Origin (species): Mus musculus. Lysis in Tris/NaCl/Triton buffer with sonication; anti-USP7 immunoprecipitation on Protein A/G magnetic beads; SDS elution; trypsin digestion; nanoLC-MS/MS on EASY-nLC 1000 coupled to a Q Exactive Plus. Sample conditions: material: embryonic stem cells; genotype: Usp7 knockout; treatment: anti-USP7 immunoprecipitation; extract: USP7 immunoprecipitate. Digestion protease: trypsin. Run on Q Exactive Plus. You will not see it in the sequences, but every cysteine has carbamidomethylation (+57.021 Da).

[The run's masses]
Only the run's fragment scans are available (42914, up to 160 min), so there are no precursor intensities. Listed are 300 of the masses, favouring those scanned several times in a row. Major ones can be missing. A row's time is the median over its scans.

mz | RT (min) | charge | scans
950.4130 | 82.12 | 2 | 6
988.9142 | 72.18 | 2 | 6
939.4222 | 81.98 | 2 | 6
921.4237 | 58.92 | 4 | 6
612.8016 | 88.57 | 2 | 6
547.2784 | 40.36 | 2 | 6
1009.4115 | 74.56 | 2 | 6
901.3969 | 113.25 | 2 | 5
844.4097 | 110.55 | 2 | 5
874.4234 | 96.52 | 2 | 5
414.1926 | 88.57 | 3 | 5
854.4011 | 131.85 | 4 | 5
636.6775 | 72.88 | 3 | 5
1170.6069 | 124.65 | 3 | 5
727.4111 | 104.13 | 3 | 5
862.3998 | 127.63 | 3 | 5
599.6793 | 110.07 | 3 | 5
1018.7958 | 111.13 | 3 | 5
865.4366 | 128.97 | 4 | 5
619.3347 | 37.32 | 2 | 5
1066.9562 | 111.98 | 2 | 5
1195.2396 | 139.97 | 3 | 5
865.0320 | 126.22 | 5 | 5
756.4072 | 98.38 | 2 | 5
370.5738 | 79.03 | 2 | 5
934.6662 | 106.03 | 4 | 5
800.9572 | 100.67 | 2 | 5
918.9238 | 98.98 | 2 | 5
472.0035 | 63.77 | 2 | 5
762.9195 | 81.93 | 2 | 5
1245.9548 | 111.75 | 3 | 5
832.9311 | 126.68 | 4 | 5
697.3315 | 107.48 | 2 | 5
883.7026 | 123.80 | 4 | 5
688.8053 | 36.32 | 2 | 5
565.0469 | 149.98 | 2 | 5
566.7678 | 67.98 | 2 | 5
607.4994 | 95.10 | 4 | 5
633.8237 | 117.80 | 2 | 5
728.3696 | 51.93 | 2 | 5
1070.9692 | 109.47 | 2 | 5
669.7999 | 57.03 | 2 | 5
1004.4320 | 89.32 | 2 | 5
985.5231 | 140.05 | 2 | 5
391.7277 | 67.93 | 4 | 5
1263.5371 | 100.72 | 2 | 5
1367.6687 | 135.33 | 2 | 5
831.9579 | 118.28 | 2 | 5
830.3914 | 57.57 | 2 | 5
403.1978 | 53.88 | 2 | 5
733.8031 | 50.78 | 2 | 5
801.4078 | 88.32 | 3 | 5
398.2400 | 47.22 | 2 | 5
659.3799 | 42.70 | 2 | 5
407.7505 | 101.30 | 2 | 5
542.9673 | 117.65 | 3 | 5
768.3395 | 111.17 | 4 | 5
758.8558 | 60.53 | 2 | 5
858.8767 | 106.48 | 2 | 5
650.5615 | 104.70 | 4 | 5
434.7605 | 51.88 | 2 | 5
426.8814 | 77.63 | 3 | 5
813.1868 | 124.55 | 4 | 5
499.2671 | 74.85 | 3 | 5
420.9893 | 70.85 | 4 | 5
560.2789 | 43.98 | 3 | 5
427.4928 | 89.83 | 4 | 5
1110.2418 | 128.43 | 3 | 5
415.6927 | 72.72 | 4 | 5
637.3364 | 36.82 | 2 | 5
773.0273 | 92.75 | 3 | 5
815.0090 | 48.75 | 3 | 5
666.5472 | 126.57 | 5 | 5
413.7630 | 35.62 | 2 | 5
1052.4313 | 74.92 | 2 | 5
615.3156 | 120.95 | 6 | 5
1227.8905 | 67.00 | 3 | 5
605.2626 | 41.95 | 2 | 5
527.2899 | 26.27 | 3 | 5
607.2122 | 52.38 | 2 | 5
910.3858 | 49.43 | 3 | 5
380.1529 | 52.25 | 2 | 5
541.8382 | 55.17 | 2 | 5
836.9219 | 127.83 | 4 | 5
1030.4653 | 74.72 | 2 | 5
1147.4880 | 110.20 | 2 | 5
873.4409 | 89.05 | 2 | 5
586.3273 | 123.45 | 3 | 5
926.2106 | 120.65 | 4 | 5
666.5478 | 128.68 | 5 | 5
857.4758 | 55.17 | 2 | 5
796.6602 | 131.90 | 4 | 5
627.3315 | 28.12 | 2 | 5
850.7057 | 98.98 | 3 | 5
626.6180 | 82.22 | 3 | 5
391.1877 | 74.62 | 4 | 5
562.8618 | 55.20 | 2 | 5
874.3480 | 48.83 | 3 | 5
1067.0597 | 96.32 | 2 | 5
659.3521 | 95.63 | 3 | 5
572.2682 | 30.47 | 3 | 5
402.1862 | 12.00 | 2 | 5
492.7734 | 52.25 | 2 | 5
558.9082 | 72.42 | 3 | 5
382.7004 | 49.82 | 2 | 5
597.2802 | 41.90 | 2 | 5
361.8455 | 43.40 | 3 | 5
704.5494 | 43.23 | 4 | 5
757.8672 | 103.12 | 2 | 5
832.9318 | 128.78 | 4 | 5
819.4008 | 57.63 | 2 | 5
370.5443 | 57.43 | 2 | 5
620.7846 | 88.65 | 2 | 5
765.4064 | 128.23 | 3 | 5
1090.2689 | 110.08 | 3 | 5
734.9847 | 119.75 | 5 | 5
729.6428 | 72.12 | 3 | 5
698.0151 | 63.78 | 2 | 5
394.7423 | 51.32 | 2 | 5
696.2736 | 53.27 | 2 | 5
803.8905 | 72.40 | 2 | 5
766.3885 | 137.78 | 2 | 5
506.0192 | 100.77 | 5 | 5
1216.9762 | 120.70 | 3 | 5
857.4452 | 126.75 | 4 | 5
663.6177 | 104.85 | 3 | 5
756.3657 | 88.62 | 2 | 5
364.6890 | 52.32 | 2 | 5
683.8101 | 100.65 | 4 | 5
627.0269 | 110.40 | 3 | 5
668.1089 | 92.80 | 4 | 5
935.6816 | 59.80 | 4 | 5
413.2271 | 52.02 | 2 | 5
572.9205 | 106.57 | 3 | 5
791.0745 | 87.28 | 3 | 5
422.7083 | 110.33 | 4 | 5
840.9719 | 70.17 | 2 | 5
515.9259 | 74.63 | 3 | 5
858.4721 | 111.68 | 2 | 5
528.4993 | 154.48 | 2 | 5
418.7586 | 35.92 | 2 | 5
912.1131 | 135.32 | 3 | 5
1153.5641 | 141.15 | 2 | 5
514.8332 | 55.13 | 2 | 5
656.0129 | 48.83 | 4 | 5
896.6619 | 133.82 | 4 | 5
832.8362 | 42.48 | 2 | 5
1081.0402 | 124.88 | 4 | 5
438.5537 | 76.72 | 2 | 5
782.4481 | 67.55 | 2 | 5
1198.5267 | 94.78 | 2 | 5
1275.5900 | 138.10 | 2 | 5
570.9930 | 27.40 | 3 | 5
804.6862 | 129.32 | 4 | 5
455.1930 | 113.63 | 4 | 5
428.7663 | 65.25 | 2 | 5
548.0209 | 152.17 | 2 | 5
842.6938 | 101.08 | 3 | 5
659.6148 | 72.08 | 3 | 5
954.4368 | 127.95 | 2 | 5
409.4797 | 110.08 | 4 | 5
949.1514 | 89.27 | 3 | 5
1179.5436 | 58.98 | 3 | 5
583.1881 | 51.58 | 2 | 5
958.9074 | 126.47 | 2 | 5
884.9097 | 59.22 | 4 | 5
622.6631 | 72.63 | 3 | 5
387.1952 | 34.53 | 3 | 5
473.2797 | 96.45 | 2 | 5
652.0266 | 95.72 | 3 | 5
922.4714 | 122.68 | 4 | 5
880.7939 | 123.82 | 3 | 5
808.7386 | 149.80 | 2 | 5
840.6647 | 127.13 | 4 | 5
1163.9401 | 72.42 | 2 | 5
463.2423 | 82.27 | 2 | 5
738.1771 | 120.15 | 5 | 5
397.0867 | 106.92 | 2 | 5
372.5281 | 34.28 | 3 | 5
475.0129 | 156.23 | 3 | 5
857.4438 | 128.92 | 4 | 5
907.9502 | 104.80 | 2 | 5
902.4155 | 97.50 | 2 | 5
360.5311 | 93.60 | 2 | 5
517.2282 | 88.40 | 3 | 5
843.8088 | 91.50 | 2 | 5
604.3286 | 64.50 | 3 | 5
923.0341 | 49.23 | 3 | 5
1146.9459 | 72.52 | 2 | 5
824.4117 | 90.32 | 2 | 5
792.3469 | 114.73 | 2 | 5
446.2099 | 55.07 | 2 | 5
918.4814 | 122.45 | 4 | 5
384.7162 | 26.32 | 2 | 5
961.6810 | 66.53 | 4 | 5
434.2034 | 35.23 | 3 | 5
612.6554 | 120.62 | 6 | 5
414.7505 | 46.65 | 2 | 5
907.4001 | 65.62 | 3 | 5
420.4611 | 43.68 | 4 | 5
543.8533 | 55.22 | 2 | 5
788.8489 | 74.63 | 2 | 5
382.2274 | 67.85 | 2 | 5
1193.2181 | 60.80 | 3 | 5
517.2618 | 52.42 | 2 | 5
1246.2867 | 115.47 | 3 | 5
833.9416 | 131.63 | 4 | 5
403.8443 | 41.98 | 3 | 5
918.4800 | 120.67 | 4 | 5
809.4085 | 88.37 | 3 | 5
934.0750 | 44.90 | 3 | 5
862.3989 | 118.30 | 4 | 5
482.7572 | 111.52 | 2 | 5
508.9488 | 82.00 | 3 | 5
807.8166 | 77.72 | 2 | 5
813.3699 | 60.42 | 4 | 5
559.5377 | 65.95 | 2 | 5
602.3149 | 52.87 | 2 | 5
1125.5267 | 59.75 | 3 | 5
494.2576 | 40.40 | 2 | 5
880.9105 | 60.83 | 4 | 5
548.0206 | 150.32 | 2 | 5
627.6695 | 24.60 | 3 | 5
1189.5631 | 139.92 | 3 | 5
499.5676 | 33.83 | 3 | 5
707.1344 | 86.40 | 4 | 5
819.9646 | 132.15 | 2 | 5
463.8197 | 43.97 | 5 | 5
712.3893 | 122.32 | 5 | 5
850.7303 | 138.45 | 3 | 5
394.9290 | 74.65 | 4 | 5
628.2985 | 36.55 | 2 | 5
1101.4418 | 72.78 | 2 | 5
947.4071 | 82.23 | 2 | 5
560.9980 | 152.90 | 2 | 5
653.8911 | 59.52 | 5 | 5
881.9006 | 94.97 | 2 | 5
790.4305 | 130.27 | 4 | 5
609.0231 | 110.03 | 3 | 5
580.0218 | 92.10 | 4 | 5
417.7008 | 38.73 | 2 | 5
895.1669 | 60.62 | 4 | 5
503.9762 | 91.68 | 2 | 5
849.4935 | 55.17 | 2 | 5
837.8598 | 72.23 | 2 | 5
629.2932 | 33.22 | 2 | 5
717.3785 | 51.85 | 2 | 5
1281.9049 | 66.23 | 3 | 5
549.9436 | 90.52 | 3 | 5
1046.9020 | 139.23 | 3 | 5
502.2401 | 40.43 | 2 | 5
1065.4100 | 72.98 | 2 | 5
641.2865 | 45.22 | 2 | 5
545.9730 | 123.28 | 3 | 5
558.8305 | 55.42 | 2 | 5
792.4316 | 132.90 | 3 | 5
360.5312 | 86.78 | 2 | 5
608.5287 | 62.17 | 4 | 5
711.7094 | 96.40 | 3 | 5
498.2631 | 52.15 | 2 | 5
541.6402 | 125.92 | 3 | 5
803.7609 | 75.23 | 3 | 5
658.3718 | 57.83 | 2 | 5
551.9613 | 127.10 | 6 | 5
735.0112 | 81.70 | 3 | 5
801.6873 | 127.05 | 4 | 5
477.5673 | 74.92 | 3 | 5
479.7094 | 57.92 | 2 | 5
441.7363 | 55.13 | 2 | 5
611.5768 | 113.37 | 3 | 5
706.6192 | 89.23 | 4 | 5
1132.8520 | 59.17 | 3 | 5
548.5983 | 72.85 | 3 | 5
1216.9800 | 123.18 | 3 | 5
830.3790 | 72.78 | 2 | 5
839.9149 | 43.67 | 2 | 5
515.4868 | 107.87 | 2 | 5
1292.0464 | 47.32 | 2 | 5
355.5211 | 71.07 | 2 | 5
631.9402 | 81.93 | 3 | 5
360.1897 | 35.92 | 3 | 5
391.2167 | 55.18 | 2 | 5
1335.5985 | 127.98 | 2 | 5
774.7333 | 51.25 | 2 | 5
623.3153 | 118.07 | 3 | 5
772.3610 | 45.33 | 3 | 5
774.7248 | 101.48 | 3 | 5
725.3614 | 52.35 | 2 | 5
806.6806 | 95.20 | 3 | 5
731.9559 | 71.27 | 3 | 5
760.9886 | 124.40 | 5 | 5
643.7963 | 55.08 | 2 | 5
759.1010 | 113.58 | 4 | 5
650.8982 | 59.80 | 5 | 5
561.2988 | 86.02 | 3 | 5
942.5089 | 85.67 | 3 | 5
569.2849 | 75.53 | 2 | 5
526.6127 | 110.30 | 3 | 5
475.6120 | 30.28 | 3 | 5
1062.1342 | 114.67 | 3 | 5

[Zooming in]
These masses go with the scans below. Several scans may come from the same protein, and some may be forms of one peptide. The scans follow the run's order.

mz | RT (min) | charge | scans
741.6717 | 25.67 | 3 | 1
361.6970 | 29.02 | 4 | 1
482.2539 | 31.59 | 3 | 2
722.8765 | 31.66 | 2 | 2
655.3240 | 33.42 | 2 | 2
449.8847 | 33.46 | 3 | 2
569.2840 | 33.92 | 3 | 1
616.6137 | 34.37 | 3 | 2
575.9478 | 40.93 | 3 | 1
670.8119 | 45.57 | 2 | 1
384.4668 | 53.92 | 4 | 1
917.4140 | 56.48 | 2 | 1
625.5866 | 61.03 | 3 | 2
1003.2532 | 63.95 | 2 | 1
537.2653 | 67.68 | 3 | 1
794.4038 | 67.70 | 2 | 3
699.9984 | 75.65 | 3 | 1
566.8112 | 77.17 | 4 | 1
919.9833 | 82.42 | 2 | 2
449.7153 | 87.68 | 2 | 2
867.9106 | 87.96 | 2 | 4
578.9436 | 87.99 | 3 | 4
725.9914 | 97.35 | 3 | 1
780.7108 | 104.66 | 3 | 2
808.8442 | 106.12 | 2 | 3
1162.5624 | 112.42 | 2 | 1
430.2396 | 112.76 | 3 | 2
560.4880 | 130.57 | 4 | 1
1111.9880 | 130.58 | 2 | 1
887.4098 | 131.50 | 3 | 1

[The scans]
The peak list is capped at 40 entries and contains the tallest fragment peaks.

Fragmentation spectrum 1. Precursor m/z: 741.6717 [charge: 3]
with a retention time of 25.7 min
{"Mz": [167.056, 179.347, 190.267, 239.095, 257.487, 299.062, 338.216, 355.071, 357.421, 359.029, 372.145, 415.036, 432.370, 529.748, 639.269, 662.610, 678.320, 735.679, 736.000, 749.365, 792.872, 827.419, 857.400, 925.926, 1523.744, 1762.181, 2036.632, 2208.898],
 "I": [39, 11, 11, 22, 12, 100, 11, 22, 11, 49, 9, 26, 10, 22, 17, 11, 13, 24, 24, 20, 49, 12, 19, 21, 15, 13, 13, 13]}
Proposed peptide: KDEHESAAPAEGEGGSDRQPR
Confidence in the match: high
Peak annotations: 792.87 = y16(2+), 735.68 = parent-H2O(3+), 736.00 = parent-NH3(3+), 529.75 = y10(2+), 925.93 = y18(2+), 749.37 = y15(2+), 857.40 = y17(2+), 639.27 = b5, 678.32 = y13(2+)

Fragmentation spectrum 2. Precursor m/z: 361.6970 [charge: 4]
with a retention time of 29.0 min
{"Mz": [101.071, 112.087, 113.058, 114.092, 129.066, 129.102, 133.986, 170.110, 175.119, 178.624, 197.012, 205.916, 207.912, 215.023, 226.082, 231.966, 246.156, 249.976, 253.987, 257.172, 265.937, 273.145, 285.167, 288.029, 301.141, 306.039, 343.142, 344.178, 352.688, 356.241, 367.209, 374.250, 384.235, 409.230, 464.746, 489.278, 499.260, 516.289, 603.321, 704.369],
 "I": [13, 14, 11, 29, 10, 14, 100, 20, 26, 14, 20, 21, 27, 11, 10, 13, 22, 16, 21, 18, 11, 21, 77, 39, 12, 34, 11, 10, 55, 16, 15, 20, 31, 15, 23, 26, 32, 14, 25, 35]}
Proposed peptide: RQVDQLTNDKAR
Confidence in the match: very high
Peak annotations: 285.17 = b2, 352.69 = y6(2+), 704.37 = y6, 499.26 = b4, 384.24 = b3, 489.28 = y4, 175.12 = y1, 603.32 = y5, 464.75 = y8-NH3(2+), 246.16 = y2, 374.25 = y3, 257.17 = a2, 356.24 = a3, 409.23 = y7(2+), 367.21 = b3-NH3, 112.09 = imm R-NH3, 101.07 = imm Q, 344.18 = y6-NH3(2+)

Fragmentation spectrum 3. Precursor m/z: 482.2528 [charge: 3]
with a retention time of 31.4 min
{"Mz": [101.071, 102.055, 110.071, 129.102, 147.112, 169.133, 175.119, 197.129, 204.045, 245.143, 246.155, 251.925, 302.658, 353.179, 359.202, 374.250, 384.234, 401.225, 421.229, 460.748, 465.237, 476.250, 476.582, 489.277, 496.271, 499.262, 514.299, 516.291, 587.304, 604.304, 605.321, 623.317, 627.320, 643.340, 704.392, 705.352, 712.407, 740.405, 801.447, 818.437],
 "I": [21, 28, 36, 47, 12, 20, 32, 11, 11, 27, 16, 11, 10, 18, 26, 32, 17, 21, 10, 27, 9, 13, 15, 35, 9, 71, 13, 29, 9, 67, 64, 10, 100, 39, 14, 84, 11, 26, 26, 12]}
Relative to scan 2, this peptide measures about 0.98 Da heavier. Shared peaks include scan 2's b3, b4, y1, y2, y3 and y4. Shifted by that mass, divided by the ion's charge: that scan's y5 to 604.30, y6 to 705.35, y6(2+) to 353.18.
Proposed peptide: RQVDQLTN[Deamidated]DKAR
Confidence in the match: very high
Peak annotations: 627.32 = b5, 705.35 = y6, 499.26 = b4, 604.30 = y5, 489.28 = y4, 374.25 = y3, 175.12 = y1, 245.14 = y4(2+), 740.41 = b6, 101.07 = imm Q, 353.18 = y6(2+), 384.23 = b3, 246.16 = y2, 476.58 = parent-NH3(3+), 476.25 = parent-H2O(3+), 818.44 = y7, 712.41 = a6, 421.23 = b7(2+), 302.66 = y5(2+), 465.24 = y8-NH3(2+)

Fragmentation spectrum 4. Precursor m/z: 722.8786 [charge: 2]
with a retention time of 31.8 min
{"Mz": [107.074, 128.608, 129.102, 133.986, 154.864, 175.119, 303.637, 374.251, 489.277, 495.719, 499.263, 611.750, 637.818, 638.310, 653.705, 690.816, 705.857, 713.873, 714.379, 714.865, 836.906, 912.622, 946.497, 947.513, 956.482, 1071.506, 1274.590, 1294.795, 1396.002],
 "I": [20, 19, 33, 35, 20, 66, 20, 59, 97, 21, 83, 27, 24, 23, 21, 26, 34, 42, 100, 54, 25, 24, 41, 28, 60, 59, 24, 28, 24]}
Same neutral mass as scan 3, in a different charge state and at about the same time. Recurring here: scan 3's b4, y1, y3 and y4.
Proposed peptide: RQVDQLTN[Deamidated]DKAR
Confidence in the match: moderate
Peak annotations: 489.28 = y4, 499.26 = b4, 175.12 = y1, 956.48 = b8, 1071.51 = b9, 374.25 = y3, 713.87 = parent-H2O(2+), 946.50 = y8

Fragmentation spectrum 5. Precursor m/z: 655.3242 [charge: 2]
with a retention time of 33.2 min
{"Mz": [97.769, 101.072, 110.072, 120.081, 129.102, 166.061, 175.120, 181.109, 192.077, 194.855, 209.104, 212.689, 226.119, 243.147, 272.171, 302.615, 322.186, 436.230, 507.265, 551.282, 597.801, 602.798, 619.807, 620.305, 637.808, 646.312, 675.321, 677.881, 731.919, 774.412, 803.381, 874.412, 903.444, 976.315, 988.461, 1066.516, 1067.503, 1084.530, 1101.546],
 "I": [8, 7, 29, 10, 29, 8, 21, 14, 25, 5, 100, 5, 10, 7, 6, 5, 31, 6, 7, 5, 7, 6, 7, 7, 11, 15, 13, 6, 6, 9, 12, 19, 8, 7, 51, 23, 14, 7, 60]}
Proposed peptide: AHLNAQAACTPR
Confidence in the match: very high
Peak annotations: 209.10 = b2, 1101.55 = y10, 988.46 = y9, 322.19 = b3, 110.07 = imm H, 175.12 = y1, 874.41 = y8, 646.31 = parent-H2O(2+), 181.11 = a2, 675.32 = y6, 803.38 = y7, 620.31 = y11(2+) isotope, 507.27 = b5, 619.81 = y11(2+), 101.07 = imm Q, 1084.53 = y10-NH3, 436.23 = b4, 272.17 = y2, 551.28 = y10(2+)

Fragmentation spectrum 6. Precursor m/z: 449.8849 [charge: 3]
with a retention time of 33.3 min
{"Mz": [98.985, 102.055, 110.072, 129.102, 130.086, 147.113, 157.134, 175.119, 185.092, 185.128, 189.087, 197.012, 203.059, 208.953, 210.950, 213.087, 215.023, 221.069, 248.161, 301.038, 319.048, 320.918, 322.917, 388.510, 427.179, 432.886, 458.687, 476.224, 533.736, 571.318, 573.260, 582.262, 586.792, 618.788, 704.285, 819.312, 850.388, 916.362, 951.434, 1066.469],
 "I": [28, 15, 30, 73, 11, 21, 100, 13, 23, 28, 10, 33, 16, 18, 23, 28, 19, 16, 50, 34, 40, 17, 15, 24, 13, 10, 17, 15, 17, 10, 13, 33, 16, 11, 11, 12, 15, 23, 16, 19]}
Proposed peptide: ALPDTSEDRDTK
Confidence in the match: very high
Peak annotations: 157.13 = a2, 129.10 = y1-H2O, 248.16 = y2, 582.26 = y10(2+), 185.13 = b2, 388.51 = y10(3+), 147.11 = y1, 1066.47 = y9, 533.74 = y9(2+), 951.43 = y8, 476.22 = y8(2+), 850.39 = y7, 102.06 = imm E, 573.26 = y10-H2O(2+), 130.09 = y1-NH3

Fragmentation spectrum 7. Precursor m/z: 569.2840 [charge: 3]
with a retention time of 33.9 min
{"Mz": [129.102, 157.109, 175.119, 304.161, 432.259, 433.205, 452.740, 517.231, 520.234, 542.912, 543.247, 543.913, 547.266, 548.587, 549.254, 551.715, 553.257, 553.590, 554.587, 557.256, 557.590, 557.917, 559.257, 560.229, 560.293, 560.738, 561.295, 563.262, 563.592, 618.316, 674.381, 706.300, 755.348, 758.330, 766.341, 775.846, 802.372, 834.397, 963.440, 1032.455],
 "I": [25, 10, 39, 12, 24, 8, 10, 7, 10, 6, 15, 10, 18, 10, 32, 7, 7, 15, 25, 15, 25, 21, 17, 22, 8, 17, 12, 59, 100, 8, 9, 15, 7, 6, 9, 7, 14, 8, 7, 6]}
Proposed peptide: RSPTSTGDTELKEER
Confidence in the match: high
Peak annotations: 175.12 = y1, 802.37 = b8, 561.30 = y4, 304.16 = y2, 157.11 = y1-H2O, 452.74 = y7(2+), 674.38 = y5, 433.21 = y3, 1032.46 = b10

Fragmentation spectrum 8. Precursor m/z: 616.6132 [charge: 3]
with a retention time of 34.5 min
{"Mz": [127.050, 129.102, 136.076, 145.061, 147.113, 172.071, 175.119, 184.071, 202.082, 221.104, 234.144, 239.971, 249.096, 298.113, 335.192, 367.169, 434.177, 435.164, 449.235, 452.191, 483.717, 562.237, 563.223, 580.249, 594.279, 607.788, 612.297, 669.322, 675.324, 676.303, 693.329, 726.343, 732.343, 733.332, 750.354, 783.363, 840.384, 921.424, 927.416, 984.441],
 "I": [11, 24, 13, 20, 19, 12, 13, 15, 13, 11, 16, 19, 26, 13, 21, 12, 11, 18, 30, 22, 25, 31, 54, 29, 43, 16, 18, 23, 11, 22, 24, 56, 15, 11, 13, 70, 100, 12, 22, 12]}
Proposed peptide: QHGEQLGGGGSGGGGYNTSK
Confidence in the match: very high
Peak annotations: 840.38 = y9, 783.36 = y8, 726.34 = y7, 563.22 = b5-NH3, 594.28 = y5-H2O, 562.24 = b5-H2O, 449.24 = y4, 580.25 = b5, 249.10 = b2-NH3, 483.72 = y11-H2O(2+), 693.33 = b6, 129.10 = y1-H2O, 669.32 = y6, 676.30 = b6-NH3, 452.19 = b4, 927.42 = y10, 335.19 = y3, 145.06 = internal GS, 147.11 = y1, 435.16 = b4-NH3, 612.30 = y5, 234.14 = y2, 184.07 = internal GGS-H2O, 732.34 = b7-H2O, 136.08 = imm Y, 202.08 = internal GGS, 750.35 = b7, 172.07 = internal GGG, 367.17 = b7-NH3(2+), 921.42 = b10, 984.44 = y11, 675.32 = b6-H2O, 127.05 = internal GS-H2O, 434.18 = b4-H2O, 733.33 = b7-NH3

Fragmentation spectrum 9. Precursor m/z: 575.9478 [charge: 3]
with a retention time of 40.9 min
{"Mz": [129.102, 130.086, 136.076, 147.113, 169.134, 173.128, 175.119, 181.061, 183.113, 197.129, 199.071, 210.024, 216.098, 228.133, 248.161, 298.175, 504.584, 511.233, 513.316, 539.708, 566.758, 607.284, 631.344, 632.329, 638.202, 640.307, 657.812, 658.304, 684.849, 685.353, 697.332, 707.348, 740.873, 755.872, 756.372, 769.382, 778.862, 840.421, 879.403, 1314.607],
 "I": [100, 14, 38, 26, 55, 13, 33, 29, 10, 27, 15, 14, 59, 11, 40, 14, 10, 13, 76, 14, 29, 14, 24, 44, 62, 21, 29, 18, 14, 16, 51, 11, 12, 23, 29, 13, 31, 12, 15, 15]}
Proposed peptide: unknown

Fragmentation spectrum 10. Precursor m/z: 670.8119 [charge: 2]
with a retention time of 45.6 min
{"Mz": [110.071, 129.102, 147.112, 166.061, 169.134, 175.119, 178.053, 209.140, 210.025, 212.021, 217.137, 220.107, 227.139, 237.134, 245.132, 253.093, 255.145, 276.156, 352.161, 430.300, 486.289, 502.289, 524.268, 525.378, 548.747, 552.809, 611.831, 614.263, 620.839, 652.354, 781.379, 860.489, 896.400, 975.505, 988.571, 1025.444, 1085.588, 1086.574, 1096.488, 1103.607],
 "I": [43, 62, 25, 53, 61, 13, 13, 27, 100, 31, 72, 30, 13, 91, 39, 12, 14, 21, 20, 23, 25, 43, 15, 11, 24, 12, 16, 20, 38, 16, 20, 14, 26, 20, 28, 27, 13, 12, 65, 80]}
Proposed peptide: LMAEDEEGYRK
Confidence in the match: very high
Peak annotations: 217.14 = a2, 1096.49 = y9, 129.10 = y1-H2O, 245.13 = b2, 1025.44 = y8, 896.40 = y7, 147.11 = y1, 548.75 = y9(2+), 614.26 = y10(2+), 781.38 = y6, 652.35 = y5

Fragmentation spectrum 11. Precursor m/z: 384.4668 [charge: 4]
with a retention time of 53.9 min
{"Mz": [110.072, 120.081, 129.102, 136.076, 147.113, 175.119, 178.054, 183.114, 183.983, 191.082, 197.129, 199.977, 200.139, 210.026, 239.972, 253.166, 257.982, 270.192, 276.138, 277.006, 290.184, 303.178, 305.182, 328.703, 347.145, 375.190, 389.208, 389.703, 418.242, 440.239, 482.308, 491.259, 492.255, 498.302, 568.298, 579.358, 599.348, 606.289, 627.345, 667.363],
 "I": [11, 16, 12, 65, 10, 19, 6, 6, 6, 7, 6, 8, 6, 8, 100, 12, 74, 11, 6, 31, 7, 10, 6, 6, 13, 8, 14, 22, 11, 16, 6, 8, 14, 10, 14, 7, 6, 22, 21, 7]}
Proposed peptide: IRVEEIQVQHQR
Confidence in the match: very high
Peak annotations: 389.70 = y6-NH3(2+), 627.35 = b5, 175.12 = y1, 440.24 = y3, 568.30 = y4, 253.17 = b2-NH3, 110.07 = imm H, 270.19 = b2, 498.30 = b4, 303.18 = y2, 667.36 = y5, 599.35 = a5, 276.14 = y4-NH3(2+)

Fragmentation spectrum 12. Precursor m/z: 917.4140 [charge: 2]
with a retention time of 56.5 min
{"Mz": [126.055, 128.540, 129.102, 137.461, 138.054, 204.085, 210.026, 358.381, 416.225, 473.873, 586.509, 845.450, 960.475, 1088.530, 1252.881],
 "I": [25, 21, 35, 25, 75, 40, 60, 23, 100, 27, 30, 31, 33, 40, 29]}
Proposed peptide: QGSETDQGADGTTGIPGSR
Confidence in the match: low
Peak annotations: 416.23 = y4, 1088.53 = y12, 960.48 = y10, 845.45 = y9

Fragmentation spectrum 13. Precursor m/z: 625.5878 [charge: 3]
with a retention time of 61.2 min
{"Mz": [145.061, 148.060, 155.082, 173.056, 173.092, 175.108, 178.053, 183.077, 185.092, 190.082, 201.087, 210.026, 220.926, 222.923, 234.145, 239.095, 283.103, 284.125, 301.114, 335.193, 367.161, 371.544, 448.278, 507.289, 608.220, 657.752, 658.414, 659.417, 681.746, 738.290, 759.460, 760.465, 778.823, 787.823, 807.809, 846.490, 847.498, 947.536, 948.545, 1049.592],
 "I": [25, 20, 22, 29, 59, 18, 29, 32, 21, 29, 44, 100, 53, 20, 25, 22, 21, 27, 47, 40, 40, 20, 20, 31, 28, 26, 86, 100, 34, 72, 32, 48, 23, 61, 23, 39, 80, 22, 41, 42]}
Proposed peptide: DGQVINETSQHHDDLE and a calcium ion in place of two protons (+37.947 Da), position not fixed by the fragments
Confidence in the match: low
Peak annotations: 738.29 = y12(2+), 787.82 = y13(2+), 301.11 = b3, 681.75 = y11(2+), 173.06 = b2, 145.06 = a2, 778.82 = y13-H2O(2+), 807.81 = b14(2+), 283.10 = b3-H2O, 148.06 = y1

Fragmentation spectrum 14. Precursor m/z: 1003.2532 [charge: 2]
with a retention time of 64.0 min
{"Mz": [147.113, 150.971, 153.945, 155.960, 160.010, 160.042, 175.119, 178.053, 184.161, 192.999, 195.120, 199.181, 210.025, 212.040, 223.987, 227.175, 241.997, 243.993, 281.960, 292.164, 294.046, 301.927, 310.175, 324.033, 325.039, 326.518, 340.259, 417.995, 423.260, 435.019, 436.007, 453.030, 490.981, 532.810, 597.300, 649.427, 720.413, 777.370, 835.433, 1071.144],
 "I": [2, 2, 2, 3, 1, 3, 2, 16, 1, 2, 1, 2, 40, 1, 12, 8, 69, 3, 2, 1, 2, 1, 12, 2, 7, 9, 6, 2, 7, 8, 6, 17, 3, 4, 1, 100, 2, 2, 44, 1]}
Proposed peptide: unassigned

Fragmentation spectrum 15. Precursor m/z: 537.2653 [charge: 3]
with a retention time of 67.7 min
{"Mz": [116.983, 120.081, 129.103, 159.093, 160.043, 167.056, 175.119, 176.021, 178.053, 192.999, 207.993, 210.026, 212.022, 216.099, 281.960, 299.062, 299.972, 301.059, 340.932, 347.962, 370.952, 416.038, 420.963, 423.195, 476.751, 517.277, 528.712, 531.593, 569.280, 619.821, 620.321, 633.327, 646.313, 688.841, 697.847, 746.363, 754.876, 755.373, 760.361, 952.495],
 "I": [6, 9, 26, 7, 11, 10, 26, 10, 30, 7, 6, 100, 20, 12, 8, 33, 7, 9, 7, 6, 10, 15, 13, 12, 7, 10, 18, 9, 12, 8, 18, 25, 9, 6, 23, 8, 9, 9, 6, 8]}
Proposed peptide: TNEKVELQELNDR with a sodium ion in place of a proton (+21.982 Da) (unlocalised)
Confidence in the match: high
Peak annotations: 175.12 = y1, 633.33 = y10(2+), 697.85 = y11(2+), 569.28 = y9(2+), 216.10 = b2, 517.28 = y4, 755.37 = y12(2+) isotope, 646.31 = y5, 531.59 = parent-NH3(3+), 754.88 = y12(2+), 746.36 = y12-NH3(2+), 688.84 = y11-H2O(2+)

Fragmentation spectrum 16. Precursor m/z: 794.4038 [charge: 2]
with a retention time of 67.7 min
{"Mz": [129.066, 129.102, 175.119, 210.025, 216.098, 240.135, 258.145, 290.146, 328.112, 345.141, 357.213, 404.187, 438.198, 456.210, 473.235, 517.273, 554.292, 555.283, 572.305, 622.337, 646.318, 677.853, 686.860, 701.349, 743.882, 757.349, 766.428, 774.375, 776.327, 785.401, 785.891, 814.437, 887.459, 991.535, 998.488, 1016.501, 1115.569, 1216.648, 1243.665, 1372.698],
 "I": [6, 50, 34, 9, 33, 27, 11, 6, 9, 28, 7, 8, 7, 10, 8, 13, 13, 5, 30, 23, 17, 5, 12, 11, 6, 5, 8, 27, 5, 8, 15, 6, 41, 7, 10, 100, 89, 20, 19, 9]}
Compared with scan 15, the neutral mass is about 21.98 Da lighter. The peaks in common include scan 15's b2, y1, y4 and y5. Shifted by that mass, divided by the ion's charge: that scan's y10(2+) to 622.34, y11(2+) to 686.86, y12(2+) to 743.88.
Proposed peptide: TNEKVELQELNDR
Confidence in the match: very high
Peak annotations: 1016.50 = y8, 1115.57 = y9, 887.46 = y7, 175.12 = y1, 216.10 = b2, 572.31 = b5, 345.14 = b3, 774.38 = y6, 240.14 = internal EK-H2O, 622.34 = y10(2+), 1243.67 = y10, 646.32 = y5, 785.89 = parent-NH3(2+), 554.29 = b5-H2O, 517.27 = y4, 686.86 = y11(2+), 701.35 = b6, 258.15 = internal EK, 998.49 = y8-H2O, 456.21 = b4-NH3, 1372.70 = y11, 328.11 = b3-NH3, 785.40 = parent-H2O(2+), 473.24 = b4, 404.19 = y3, 357.21 = internal EKV, 743.88 = y12(2+), 290.15 = y2, 814.44 = b7, 677.85 = y11-H2O(2+), 757.35 = y6-NH3, 555.28 = b5-NH3

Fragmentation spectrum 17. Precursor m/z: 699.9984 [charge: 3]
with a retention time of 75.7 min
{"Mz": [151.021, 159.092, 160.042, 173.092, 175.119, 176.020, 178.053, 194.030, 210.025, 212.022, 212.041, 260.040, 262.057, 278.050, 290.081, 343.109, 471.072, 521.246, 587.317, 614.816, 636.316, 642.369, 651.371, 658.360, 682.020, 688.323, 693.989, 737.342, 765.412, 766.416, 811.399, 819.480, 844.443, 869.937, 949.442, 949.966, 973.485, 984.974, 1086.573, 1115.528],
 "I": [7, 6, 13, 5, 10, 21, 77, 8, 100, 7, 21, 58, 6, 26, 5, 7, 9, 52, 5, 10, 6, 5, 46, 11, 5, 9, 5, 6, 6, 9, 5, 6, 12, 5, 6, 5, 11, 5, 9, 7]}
Proposed peptide: EACEEQHKLEWNLQQR
Confidence in the match: high
Peak annotations: 844.44 = y6, 973.49 = y7, 658.36 = y5, 175.12 = y1, 1086.57 = y8, 343.11 = b3-H2O, 949.44 = y14(2+), 159.09 = imm W, 693.99 = parent-H2O(3+), 984.97 = y15(2+), 173.09 = a2

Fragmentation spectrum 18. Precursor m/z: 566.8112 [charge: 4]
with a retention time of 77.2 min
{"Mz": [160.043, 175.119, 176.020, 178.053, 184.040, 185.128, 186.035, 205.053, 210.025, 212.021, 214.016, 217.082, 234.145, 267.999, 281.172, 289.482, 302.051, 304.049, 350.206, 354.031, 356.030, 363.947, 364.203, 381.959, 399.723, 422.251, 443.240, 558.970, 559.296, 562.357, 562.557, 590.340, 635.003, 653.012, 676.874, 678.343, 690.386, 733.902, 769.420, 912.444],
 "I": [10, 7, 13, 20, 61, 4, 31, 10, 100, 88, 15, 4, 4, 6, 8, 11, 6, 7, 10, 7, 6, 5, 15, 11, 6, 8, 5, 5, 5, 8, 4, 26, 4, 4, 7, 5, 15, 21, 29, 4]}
Proposed peptide: RPPAPAHASPIRAPEVEELAR
Confidence in the match: high
Peak annotations: 769.42 = y14(2+), 590.34 = b6, 733.90 = y13(2+), 364.20 = b7(2+), 690.39 = y12(2+), 422.25 = b4, 175.12 = y1, 399.72 = b8(2+), 558.97 = y15(3+), 443.24 = b9(2+), 562.56 = parent-NH3(4+)

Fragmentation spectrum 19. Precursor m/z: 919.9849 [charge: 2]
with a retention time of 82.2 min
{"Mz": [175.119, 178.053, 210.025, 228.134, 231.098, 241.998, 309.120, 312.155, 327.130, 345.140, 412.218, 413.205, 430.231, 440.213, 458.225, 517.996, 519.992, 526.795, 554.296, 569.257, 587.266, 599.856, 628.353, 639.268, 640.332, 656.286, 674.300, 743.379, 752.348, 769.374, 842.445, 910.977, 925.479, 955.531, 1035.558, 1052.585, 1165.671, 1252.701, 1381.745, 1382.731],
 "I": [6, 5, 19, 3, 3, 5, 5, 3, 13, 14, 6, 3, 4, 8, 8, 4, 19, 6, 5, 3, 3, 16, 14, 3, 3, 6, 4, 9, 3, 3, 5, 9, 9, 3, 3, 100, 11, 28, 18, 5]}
Proposed peptide: ETNLESLPLVDTHSKR
Confidence in the match: very high
Peak annotations: 1052.59 = y9, 1252.70 = y11, 1381.75 = y12, 628.35 = y5, 345.14 = b3, 327.13 = b3-H2O, 1165.67 = y10, 743.38 = y6, 910.98 = parent-H2O(2+), 458.23 = b4, 440.21 = b4-H2O, 656.29 = b6-H2O, 175.12 = y1, 526.80 = y9(2+), 842.45 = y7, 430.23 = a4, 674.30 = b6, 769.37 = b7-H2O, 569.26 = b5-H2O, 228.13 = internal NL, 955.53 = y8, 1035.56 = y9-NH3, 231.10 = b2, 587.27 = b5

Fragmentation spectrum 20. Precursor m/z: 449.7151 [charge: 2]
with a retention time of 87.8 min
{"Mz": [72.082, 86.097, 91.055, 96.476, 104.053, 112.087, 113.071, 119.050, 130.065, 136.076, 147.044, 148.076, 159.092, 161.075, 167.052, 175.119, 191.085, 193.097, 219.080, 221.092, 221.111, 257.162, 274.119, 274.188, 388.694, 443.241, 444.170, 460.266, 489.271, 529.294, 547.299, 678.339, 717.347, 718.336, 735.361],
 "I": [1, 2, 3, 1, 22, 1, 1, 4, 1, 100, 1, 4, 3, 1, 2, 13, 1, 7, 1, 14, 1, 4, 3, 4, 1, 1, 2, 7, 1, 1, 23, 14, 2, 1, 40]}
Proposed peptide: YGMSWVR
Confidence in the match: very high
Peak annotations: 136.08 = imm Y, 735.36 = y6, 547.30 = y4, 104.05 = imm M, 221.09 = b2, 678.34 = y5, 175.12 = y1, 460.27 = y3, 193.10 = a2, 257.16 = y2-NH3, 274.19 = y2, 159.09 = imm W, 274.12 = internal SW, 717.35 = y6-H2O, 191.09 = internal MS-CO, 443.24 = y3-NH3, 718.34 = y6-NH3, 112.09 = imm R-NH3, 72.08 = imm V, 219.08 = internal MS

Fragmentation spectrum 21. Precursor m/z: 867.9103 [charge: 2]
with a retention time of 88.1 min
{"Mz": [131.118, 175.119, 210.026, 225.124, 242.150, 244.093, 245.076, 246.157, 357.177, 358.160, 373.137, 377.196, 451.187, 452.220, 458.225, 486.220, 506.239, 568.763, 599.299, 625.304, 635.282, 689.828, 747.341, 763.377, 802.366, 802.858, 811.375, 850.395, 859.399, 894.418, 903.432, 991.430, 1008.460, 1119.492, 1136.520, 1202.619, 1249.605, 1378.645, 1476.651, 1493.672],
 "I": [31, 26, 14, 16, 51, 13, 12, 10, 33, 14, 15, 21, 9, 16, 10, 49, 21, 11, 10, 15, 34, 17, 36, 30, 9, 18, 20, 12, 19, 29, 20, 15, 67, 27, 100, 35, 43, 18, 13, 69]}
Proposed peptide: LQDEIQNMKEEMAR
Confidence in the match: very high
Peak annotations: 1136.52 = y9, 1493.67 = y12, 1008.46 = y8, 242.15 = b2, 486.22 = b4, 1249.61 = y10, 747.34 = y12(2+), 635.28 = y5, 357.18 = b3, 763.38 = y6, 894.42 = y7, 1119.49 = y9-NH3, 175.12 = y1, 377.20 = y3, 506.24 = y4, 811.38 = y13(2+), 859.40 = parent-NH3(2+), 802.86 = y13-NH3(2+), 1378.65 = y11, 689.83 = y11(2+), 225.12 = b2-NH3, 625.30 = y10(2+), 373.14 = internal QDE, 991.43 = y8-NH3, 358.16 = internal DEI, 1476.65 = y12-NH3, 244.09 = internal QD, 245.08 = internal DE, 568.76 = y9(2+), 246.16 = y2, 458.23 = a4, 599.30 = b5, 802.37 = y13-H2O(2+)

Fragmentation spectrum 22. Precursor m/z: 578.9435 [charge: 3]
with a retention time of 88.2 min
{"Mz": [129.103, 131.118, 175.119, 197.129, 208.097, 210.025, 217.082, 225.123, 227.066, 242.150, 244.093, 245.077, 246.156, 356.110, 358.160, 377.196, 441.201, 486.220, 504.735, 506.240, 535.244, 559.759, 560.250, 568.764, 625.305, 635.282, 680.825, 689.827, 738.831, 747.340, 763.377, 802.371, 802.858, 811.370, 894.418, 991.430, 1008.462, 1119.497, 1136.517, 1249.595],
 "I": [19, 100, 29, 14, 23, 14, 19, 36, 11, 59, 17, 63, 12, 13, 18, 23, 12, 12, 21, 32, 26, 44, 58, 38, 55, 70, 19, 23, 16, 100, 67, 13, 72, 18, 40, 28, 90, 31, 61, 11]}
Same neutral mass as scan 21, at another charge and at about the same time. Recurring here: scan 21's y8, y9, y9(2+), y10, y10(2+), y11(2+), y12(2+) and y13(2+).
Proposed peptide: LQDEIQNMKEEMAR
Confidence in the match: very high
Peak annotations: 747.34 = y12(2+), 1008.46 = y8, 802.86 = y13-NH3(2+), 635.28 = y5, 763.38 = y6, 245.08 = internal DE, 1136.52 = y9, 242.15 = b2, 560.25 = y9-NH3(2+), 625.31 = y10(2+), 559.76 = y9-H2O(2+), 894.42 = y7, 568.76 = y9(2+), 225.12 = b2-NH3, 506.24 = y4, 1119.50 = y9-NH3, 175.12 = y1, 991.43 = y8-NH3, 377.20 = y3, 689.83 = y11(2+), 504.74 = y8(2+), 680.83 = y11-H2O(2+), 217.08 = internal DE-CO, 811.37 = y13(2+), 358.16 = internal DEI, 244.09 = internal QD, 738.83 = y12-NH3(2+), 802.37 = y13-H2O(2+), 486.22 = b4, 246.16 = y2, 1249.60 = y10, 227.07 = internal DE-H2O

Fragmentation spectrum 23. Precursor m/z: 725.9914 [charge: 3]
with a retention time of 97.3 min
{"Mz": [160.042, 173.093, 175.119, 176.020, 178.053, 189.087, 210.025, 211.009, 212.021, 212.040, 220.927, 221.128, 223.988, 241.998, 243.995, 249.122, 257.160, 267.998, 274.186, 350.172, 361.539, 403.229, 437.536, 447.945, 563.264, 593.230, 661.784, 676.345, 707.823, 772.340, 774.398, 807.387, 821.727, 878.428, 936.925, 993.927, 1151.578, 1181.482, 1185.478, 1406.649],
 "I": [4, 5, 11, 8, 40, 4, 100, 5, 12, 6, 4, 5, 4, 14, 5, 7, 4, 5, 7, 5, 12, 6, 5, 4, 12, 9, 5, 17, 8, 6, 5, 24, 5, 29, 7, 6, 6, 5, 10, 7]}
Proposed peptide: ATMNNTHGDQDLAMLCEVR
Confidence in the match: very high
Peak annotations: 878.43 = y7, 807.39 = y6, 676.35 = y5, 563.26 = y4, 175.12 = y1, 1185.48 = b11, 593.23 = b11(2+), 274.19 = y2, 1406.65 = y12, 936.93 = y16(2+), 403.23 = y3, 993.93 = y17-NH3(2+), 772.34 = y13(2+), 173.09 = b2, 257.16 = y2-NH3

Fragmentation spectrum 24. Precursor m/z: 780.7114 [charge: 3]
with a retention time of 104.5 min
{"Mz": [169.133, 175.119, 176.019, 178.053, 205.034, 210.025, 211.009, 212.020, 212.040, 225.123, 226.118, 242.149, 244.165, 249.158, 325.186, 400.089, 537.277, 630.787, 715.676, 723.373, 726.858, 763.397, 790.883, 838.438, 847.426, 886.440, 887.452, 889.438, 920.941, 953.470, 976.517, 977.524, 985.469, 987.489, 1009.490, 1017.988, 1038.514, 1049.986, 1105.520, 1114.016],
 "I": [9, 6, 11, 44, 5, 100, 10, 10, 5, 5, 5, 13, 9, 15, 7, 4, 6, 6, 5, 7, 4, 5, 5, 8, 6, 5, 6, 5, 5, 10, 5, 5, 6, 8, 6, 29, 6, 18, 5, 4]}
Proposed peptide: LQEEM[Oxidation]LQREEAESTLQSFR
Confidence in the match: very high
Peak annotations: 1017.99 = y17-CH4SO(2+), 1049.99 = y17(2+), 242.15 = b2, 953.47 = y16-CH4SO(2+), 838.44 = y7, 985.47 = y16(2+), 537.28 = y4, 1038.51 = y9, 847.43 = y14(2+), 175.12 = y1, 225.12 = b2-NH3, 790.88 = y13(2+), 920.94 = y15(2+), 1114.02 = y18(2+), 726.86 = y12(2+)

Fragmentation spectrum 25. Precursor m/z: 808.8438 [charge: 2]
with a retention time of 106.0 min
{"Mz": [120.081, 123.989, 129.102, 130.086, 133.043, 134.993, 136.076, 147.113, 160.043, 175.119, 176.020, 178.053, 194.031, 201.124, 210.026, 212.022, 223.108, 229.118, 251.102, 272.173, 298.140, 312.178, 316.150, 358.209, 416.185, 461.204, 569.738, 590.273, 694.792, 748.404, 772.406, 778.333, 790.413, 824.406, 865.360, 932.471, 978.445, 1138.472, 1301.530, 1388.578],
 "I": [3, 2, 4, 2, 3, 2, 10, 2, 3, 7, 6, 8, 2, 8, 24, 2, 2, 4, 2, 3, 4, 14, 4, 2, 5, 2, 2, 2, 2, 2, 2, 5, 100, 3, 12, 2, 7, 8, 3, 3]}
Proposed peptide: DLSYCLSGMYDHR
Confidence in the match: very high
Peak annotations: 312.18 = y2, 865.36 = y7, 136.08 = imm Y, 201.12 = a2, 1138.47 = y9, 978.45 = y8, 175.12 = y1, 778.33 = y6, 229.12 = b2, 316.15 = b3, 298.14 = b3-H2O, 133.04 = imm C(cam), 1301.53 = y10, 1388.58 = y11, 461.20 = b4-H2O, 590.27 = y4, 694.79 = y11(2+), 569.74 = y9(2+)

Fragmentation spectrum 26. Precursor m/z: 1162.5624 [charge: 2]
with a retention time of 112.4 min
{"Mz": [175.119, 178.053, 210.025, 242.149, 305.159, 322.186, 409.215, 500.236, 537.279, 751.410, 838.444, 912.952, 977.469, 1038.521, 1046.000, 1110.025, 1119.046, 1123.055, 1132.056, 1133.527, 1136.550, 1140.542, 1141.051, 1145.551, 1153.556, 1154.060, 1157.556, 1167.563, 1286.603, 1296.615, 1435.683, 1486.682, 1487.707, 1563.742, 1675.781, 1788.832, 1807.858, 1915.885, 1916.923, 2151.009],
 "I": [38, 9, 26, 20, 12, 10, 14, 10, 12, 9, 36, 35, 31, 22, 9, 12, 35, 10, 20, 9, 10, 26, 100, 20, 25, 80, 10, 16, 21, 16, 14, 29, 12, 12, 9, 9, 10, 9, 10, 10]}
Against scan 24, the neutral mass is about 16.00 Da lighter. The peaks in common include scan 24's b2, y1, y4, y7 and y9. Shifted by that mass, divided by the ion's charge: scan 24's y15(2+) to 912.95, y16(2+) to 977.47.
Proposed peptide: LQEEMLQREEAESTLQSFR
Confidence in the match: very high
Peak annotations: 1154.06 = parent-NH3(2+), 175.12 = y1, 838.44 = y7, 912.95 = y15(2+), 977.47 = y16(2+), 1486.68 = b12, 1140.54 = b9-NH3, 1153.56 = parent-H2O(2+), 1038.52 = y9, 1286.60 = b10, 242.15 = b2, 1296.62 = y11, 1167.56 = y10, 409.22 = y3, 1435.68 = y12-NH3, 305.16 = y2-NH3, 1563.74 = y13-NH3, 537.28 = y4, 1807.86 = y15-NH3, 1157.56 = b9, 322.19 = y2, 500.24 = b4, 751.41 = y6, 1915.89 = b16

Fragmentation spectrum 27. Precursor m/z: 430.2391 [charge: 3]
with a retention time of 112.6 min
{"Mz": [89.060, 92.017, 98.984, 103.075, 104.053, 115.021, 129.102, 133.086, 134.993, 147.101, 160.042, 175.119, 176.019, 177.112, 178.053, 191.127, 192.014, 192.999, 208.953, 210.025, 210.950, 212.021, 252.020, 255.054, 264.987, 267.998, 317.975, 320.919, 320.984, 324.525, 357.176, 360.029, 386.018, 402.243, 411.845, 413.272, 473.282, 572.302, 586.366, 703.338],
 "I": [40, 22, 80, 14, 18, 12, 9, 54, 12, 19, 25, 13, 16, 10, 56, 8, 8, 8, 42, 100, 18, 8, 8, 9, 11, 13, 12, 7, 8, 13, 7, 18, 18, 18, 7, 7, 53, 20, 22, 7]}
Proposed peptide: SKLQDMLANLR
Confidence in the match: very high
Peak annotations: 473.28 = y4, 586.37 = y5, 572.30 = b5, 104.05 = imm M, 402.24 = y3, 175.12 = y1, 703.34 = b6

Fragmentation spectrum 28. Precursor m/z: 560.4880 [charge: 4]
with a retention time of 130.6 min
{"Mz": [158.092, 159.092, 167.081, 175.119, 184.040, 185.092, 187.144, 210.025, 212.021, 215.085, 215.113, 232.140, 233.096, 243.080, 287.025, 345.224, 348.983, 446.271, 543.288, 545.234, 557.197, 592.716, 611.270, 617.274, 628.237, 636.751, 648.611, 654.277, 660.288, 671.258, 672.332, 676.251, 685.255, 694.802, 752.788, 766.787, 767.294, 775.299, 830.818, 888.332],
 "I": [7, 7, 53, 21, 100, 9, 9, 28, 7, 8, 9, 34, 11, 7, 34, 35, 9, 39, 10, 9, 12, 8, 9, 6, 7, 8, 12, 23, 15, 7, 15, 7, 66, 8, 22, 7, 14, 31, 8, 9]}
Proposed peptide: EMEENFALEAANYQDTIGR with a calcium ion in place of two protons (+37.947 Da); the site is not settled
Confidence in the match: low
Peak annotations: 446.27 = y4, 345.22 = y3, 232.14 = y2, 175.12 = y1, 672.33 = y6-NH3, 233.10 = a2, 543.29 = y5-H2O, 215.11 = y2-NH3, 694.80 = y12(2+), 158.09 = y1-NH3, 243.08 = b2-H2O

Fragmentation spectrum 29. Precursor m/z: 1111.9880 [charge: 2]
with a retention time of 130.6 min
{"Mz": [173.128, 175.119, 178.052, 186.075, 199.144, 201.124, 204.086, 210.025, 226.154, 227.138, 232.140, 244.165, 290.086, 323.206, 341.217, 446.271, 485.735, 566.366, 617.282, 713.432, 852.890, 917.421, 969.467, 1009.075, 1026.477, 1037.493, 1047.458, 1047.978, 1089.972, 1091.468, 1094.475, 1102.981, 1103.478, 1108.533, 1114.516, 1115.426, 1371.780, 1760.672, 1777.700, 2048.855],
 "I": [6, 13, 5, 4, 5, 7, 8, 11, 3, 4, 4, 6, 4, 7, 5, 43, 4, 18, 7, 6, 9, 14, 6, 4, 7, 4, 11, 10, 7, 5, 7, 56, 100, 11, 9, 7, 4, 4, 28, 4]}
Proposed peptide: unassigned

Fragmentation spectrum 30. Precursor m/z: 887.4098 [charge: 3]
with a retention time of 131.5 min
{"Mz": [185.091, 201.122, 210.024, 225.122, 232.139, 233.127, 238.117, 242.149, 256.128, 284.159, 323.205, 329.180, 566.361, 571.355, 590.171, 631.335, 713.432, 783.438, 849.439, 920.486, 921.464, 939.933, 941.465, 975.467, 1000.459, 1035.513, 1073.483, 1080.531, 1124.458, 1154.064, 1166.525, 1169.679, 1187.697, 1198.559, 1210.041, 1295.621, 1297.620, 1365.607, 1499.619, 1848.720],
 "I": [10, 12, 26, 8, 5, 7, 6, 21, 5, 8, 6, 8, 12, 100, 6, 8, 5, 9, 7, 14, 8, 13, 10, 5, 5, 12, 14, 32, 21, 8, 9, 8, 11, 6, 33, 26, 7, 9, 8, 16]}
Proposed peptide: IQSWSTTNPNVDPYDAYDPSVLR + a sodium ion in place of a proton (+21.982 Da) (site open)
Confidence in the match: low
Peak annotations: 571.36 = y5, 1210.04 = y21(2+), 1295.62 = y11, 242.15 = b2, 1073.48 = y19(2+), 920.49 = y8, 1035.51 = y9, 185.09 = internal PS, 1365.61 = b12, 1166.53 = y20(2+), 225.12 = b2-NH3, 284.16 = internal PSV, 329.18 = b3, 849.44 = y7, 1198.56 = y10

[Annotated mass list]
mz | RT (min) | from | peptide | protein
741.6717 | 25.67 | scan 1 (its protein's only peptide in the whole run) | KDEHESAAPAEGEGGSDRQPR | Terf2 (rests on one peptide)
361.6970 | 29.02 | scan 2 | RQVDQLTNDKAR | Vim
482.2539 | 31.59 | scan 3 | RQVDQLTN[Deamidated]DKAR | Vim
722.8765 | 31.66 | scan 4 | RQVDQLTN[Deamidated]DKAR (uncertain) | Vim, if the peptide is right
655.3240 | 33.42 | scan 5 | AHLNAQAACTPR | Nes
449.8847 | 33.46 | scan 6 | ALPDTSEDRDTK | Strn
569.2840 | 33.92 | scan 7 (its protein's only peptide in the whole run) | RSPTSTGDTELKEER | Mark4 (rests on one peptide)
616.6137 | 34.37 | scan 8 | QHGEQLGGGGSGGGGYNTSK | Pum1
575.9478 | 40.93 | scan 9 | unknown | -
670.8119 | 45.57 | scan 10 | LMAEDEEGYRK | Smarca4 (or a close relative)
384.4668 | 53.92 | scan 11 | IRVEEIQVQHQR | Ccdc77
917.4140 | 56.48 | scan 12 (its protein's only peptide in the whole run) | QGSETDQGADGTTGIPGSR (uncertain) | Cdk5rap2, if the peptide is right (rests on one peptide)
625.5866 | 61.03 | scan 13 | DGQVINETSQHHDDLE and a calcium ion in place of two protons (+37.947 Da), position not fixed by the fragments (only a guess) | Vim, if the peptide is right
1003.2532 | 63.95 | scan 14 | unknown | -
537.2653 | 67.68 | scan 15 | TNEKVELQELNDR with a sodium ion in place of a proton (+21.982 Da); the site is not settled | Vim (or a close relative)
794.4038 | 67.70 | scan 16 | TNEKVELQELNDR | Vim (or a close relative)
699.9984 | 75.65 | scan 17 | EACEEQHKLEWNLQQR | Ccdc77
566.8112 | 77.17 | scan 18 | RPPAPAHASPIRAPEVEELAR | Nes
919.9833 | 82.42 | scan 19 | ETNLESLPLVDTHSKR | Vim
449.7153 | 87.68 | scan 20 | YGMSWVR | scFv B8E5
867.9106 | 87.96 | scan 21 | LQDEIQNMKEEMAR | Vim
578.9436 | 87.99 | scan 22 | LQDEIQNMKEEMAR | Vim
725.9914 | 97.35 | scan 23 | ATMNNTHGDQDLAMLCEVR | Ccdc77
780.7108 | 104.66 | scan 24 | LQEEM[Oxidation]LQREEAESTLQSFR | Vim
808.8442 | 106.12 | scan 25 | DLSYCLSGMYDHR | Hnrnpf
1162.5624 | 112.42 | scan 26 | LQEEMLQREEAESTLQSFR | Vim
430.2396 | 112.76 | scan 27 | SKLQDMLANLR | Strn
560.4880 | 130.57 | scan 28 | EMEENFALEAANYQDTIGR with a calcium ion in place of two protons (+37.947 Da); the site is not settled (only a guess) | Vim, if the peptide is right
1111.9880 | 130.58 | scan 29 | unknown | -
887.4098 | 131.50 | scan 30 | IQSWSTTNPNVDPYDAYDPSVLR, carrying a sodium ion in place of a proton (+21.982 Da) at an undetermined site (only a guess) | Strn, if the peptide is right

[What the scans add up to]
- Scans 2, 3, 15, 16, 19, 21, 22, 24 and 26: 5 peptides of Vimentin (Vim, P20152). These scans cover residues 101-113, 159-170, 189-207, 365-378 and 425-440 of its 466 residues. 1 of the peptides could also come from a close relative. Scans 4, 13 and 28 may belong here too.
- Scans 5 and 18: 2 peptides of Nestin (Nes, Q6P5H2). These scans cover residues 149-181 of its 1864 residues.
- Scans 6 and 27: 2 peptides of Striatin (Strn, O55106). These scans cover residues 271-282 and 352-362 of its 780 residues. Scan 30 may belong here too.
- Scans 11, 17 and 23: 3 peptides of Coiled-coil domain-containing protein 77 (Ccdc77, Q9CZH8). These scans cover residues 87-102, 252-263 and 441-459 of its 489 residues.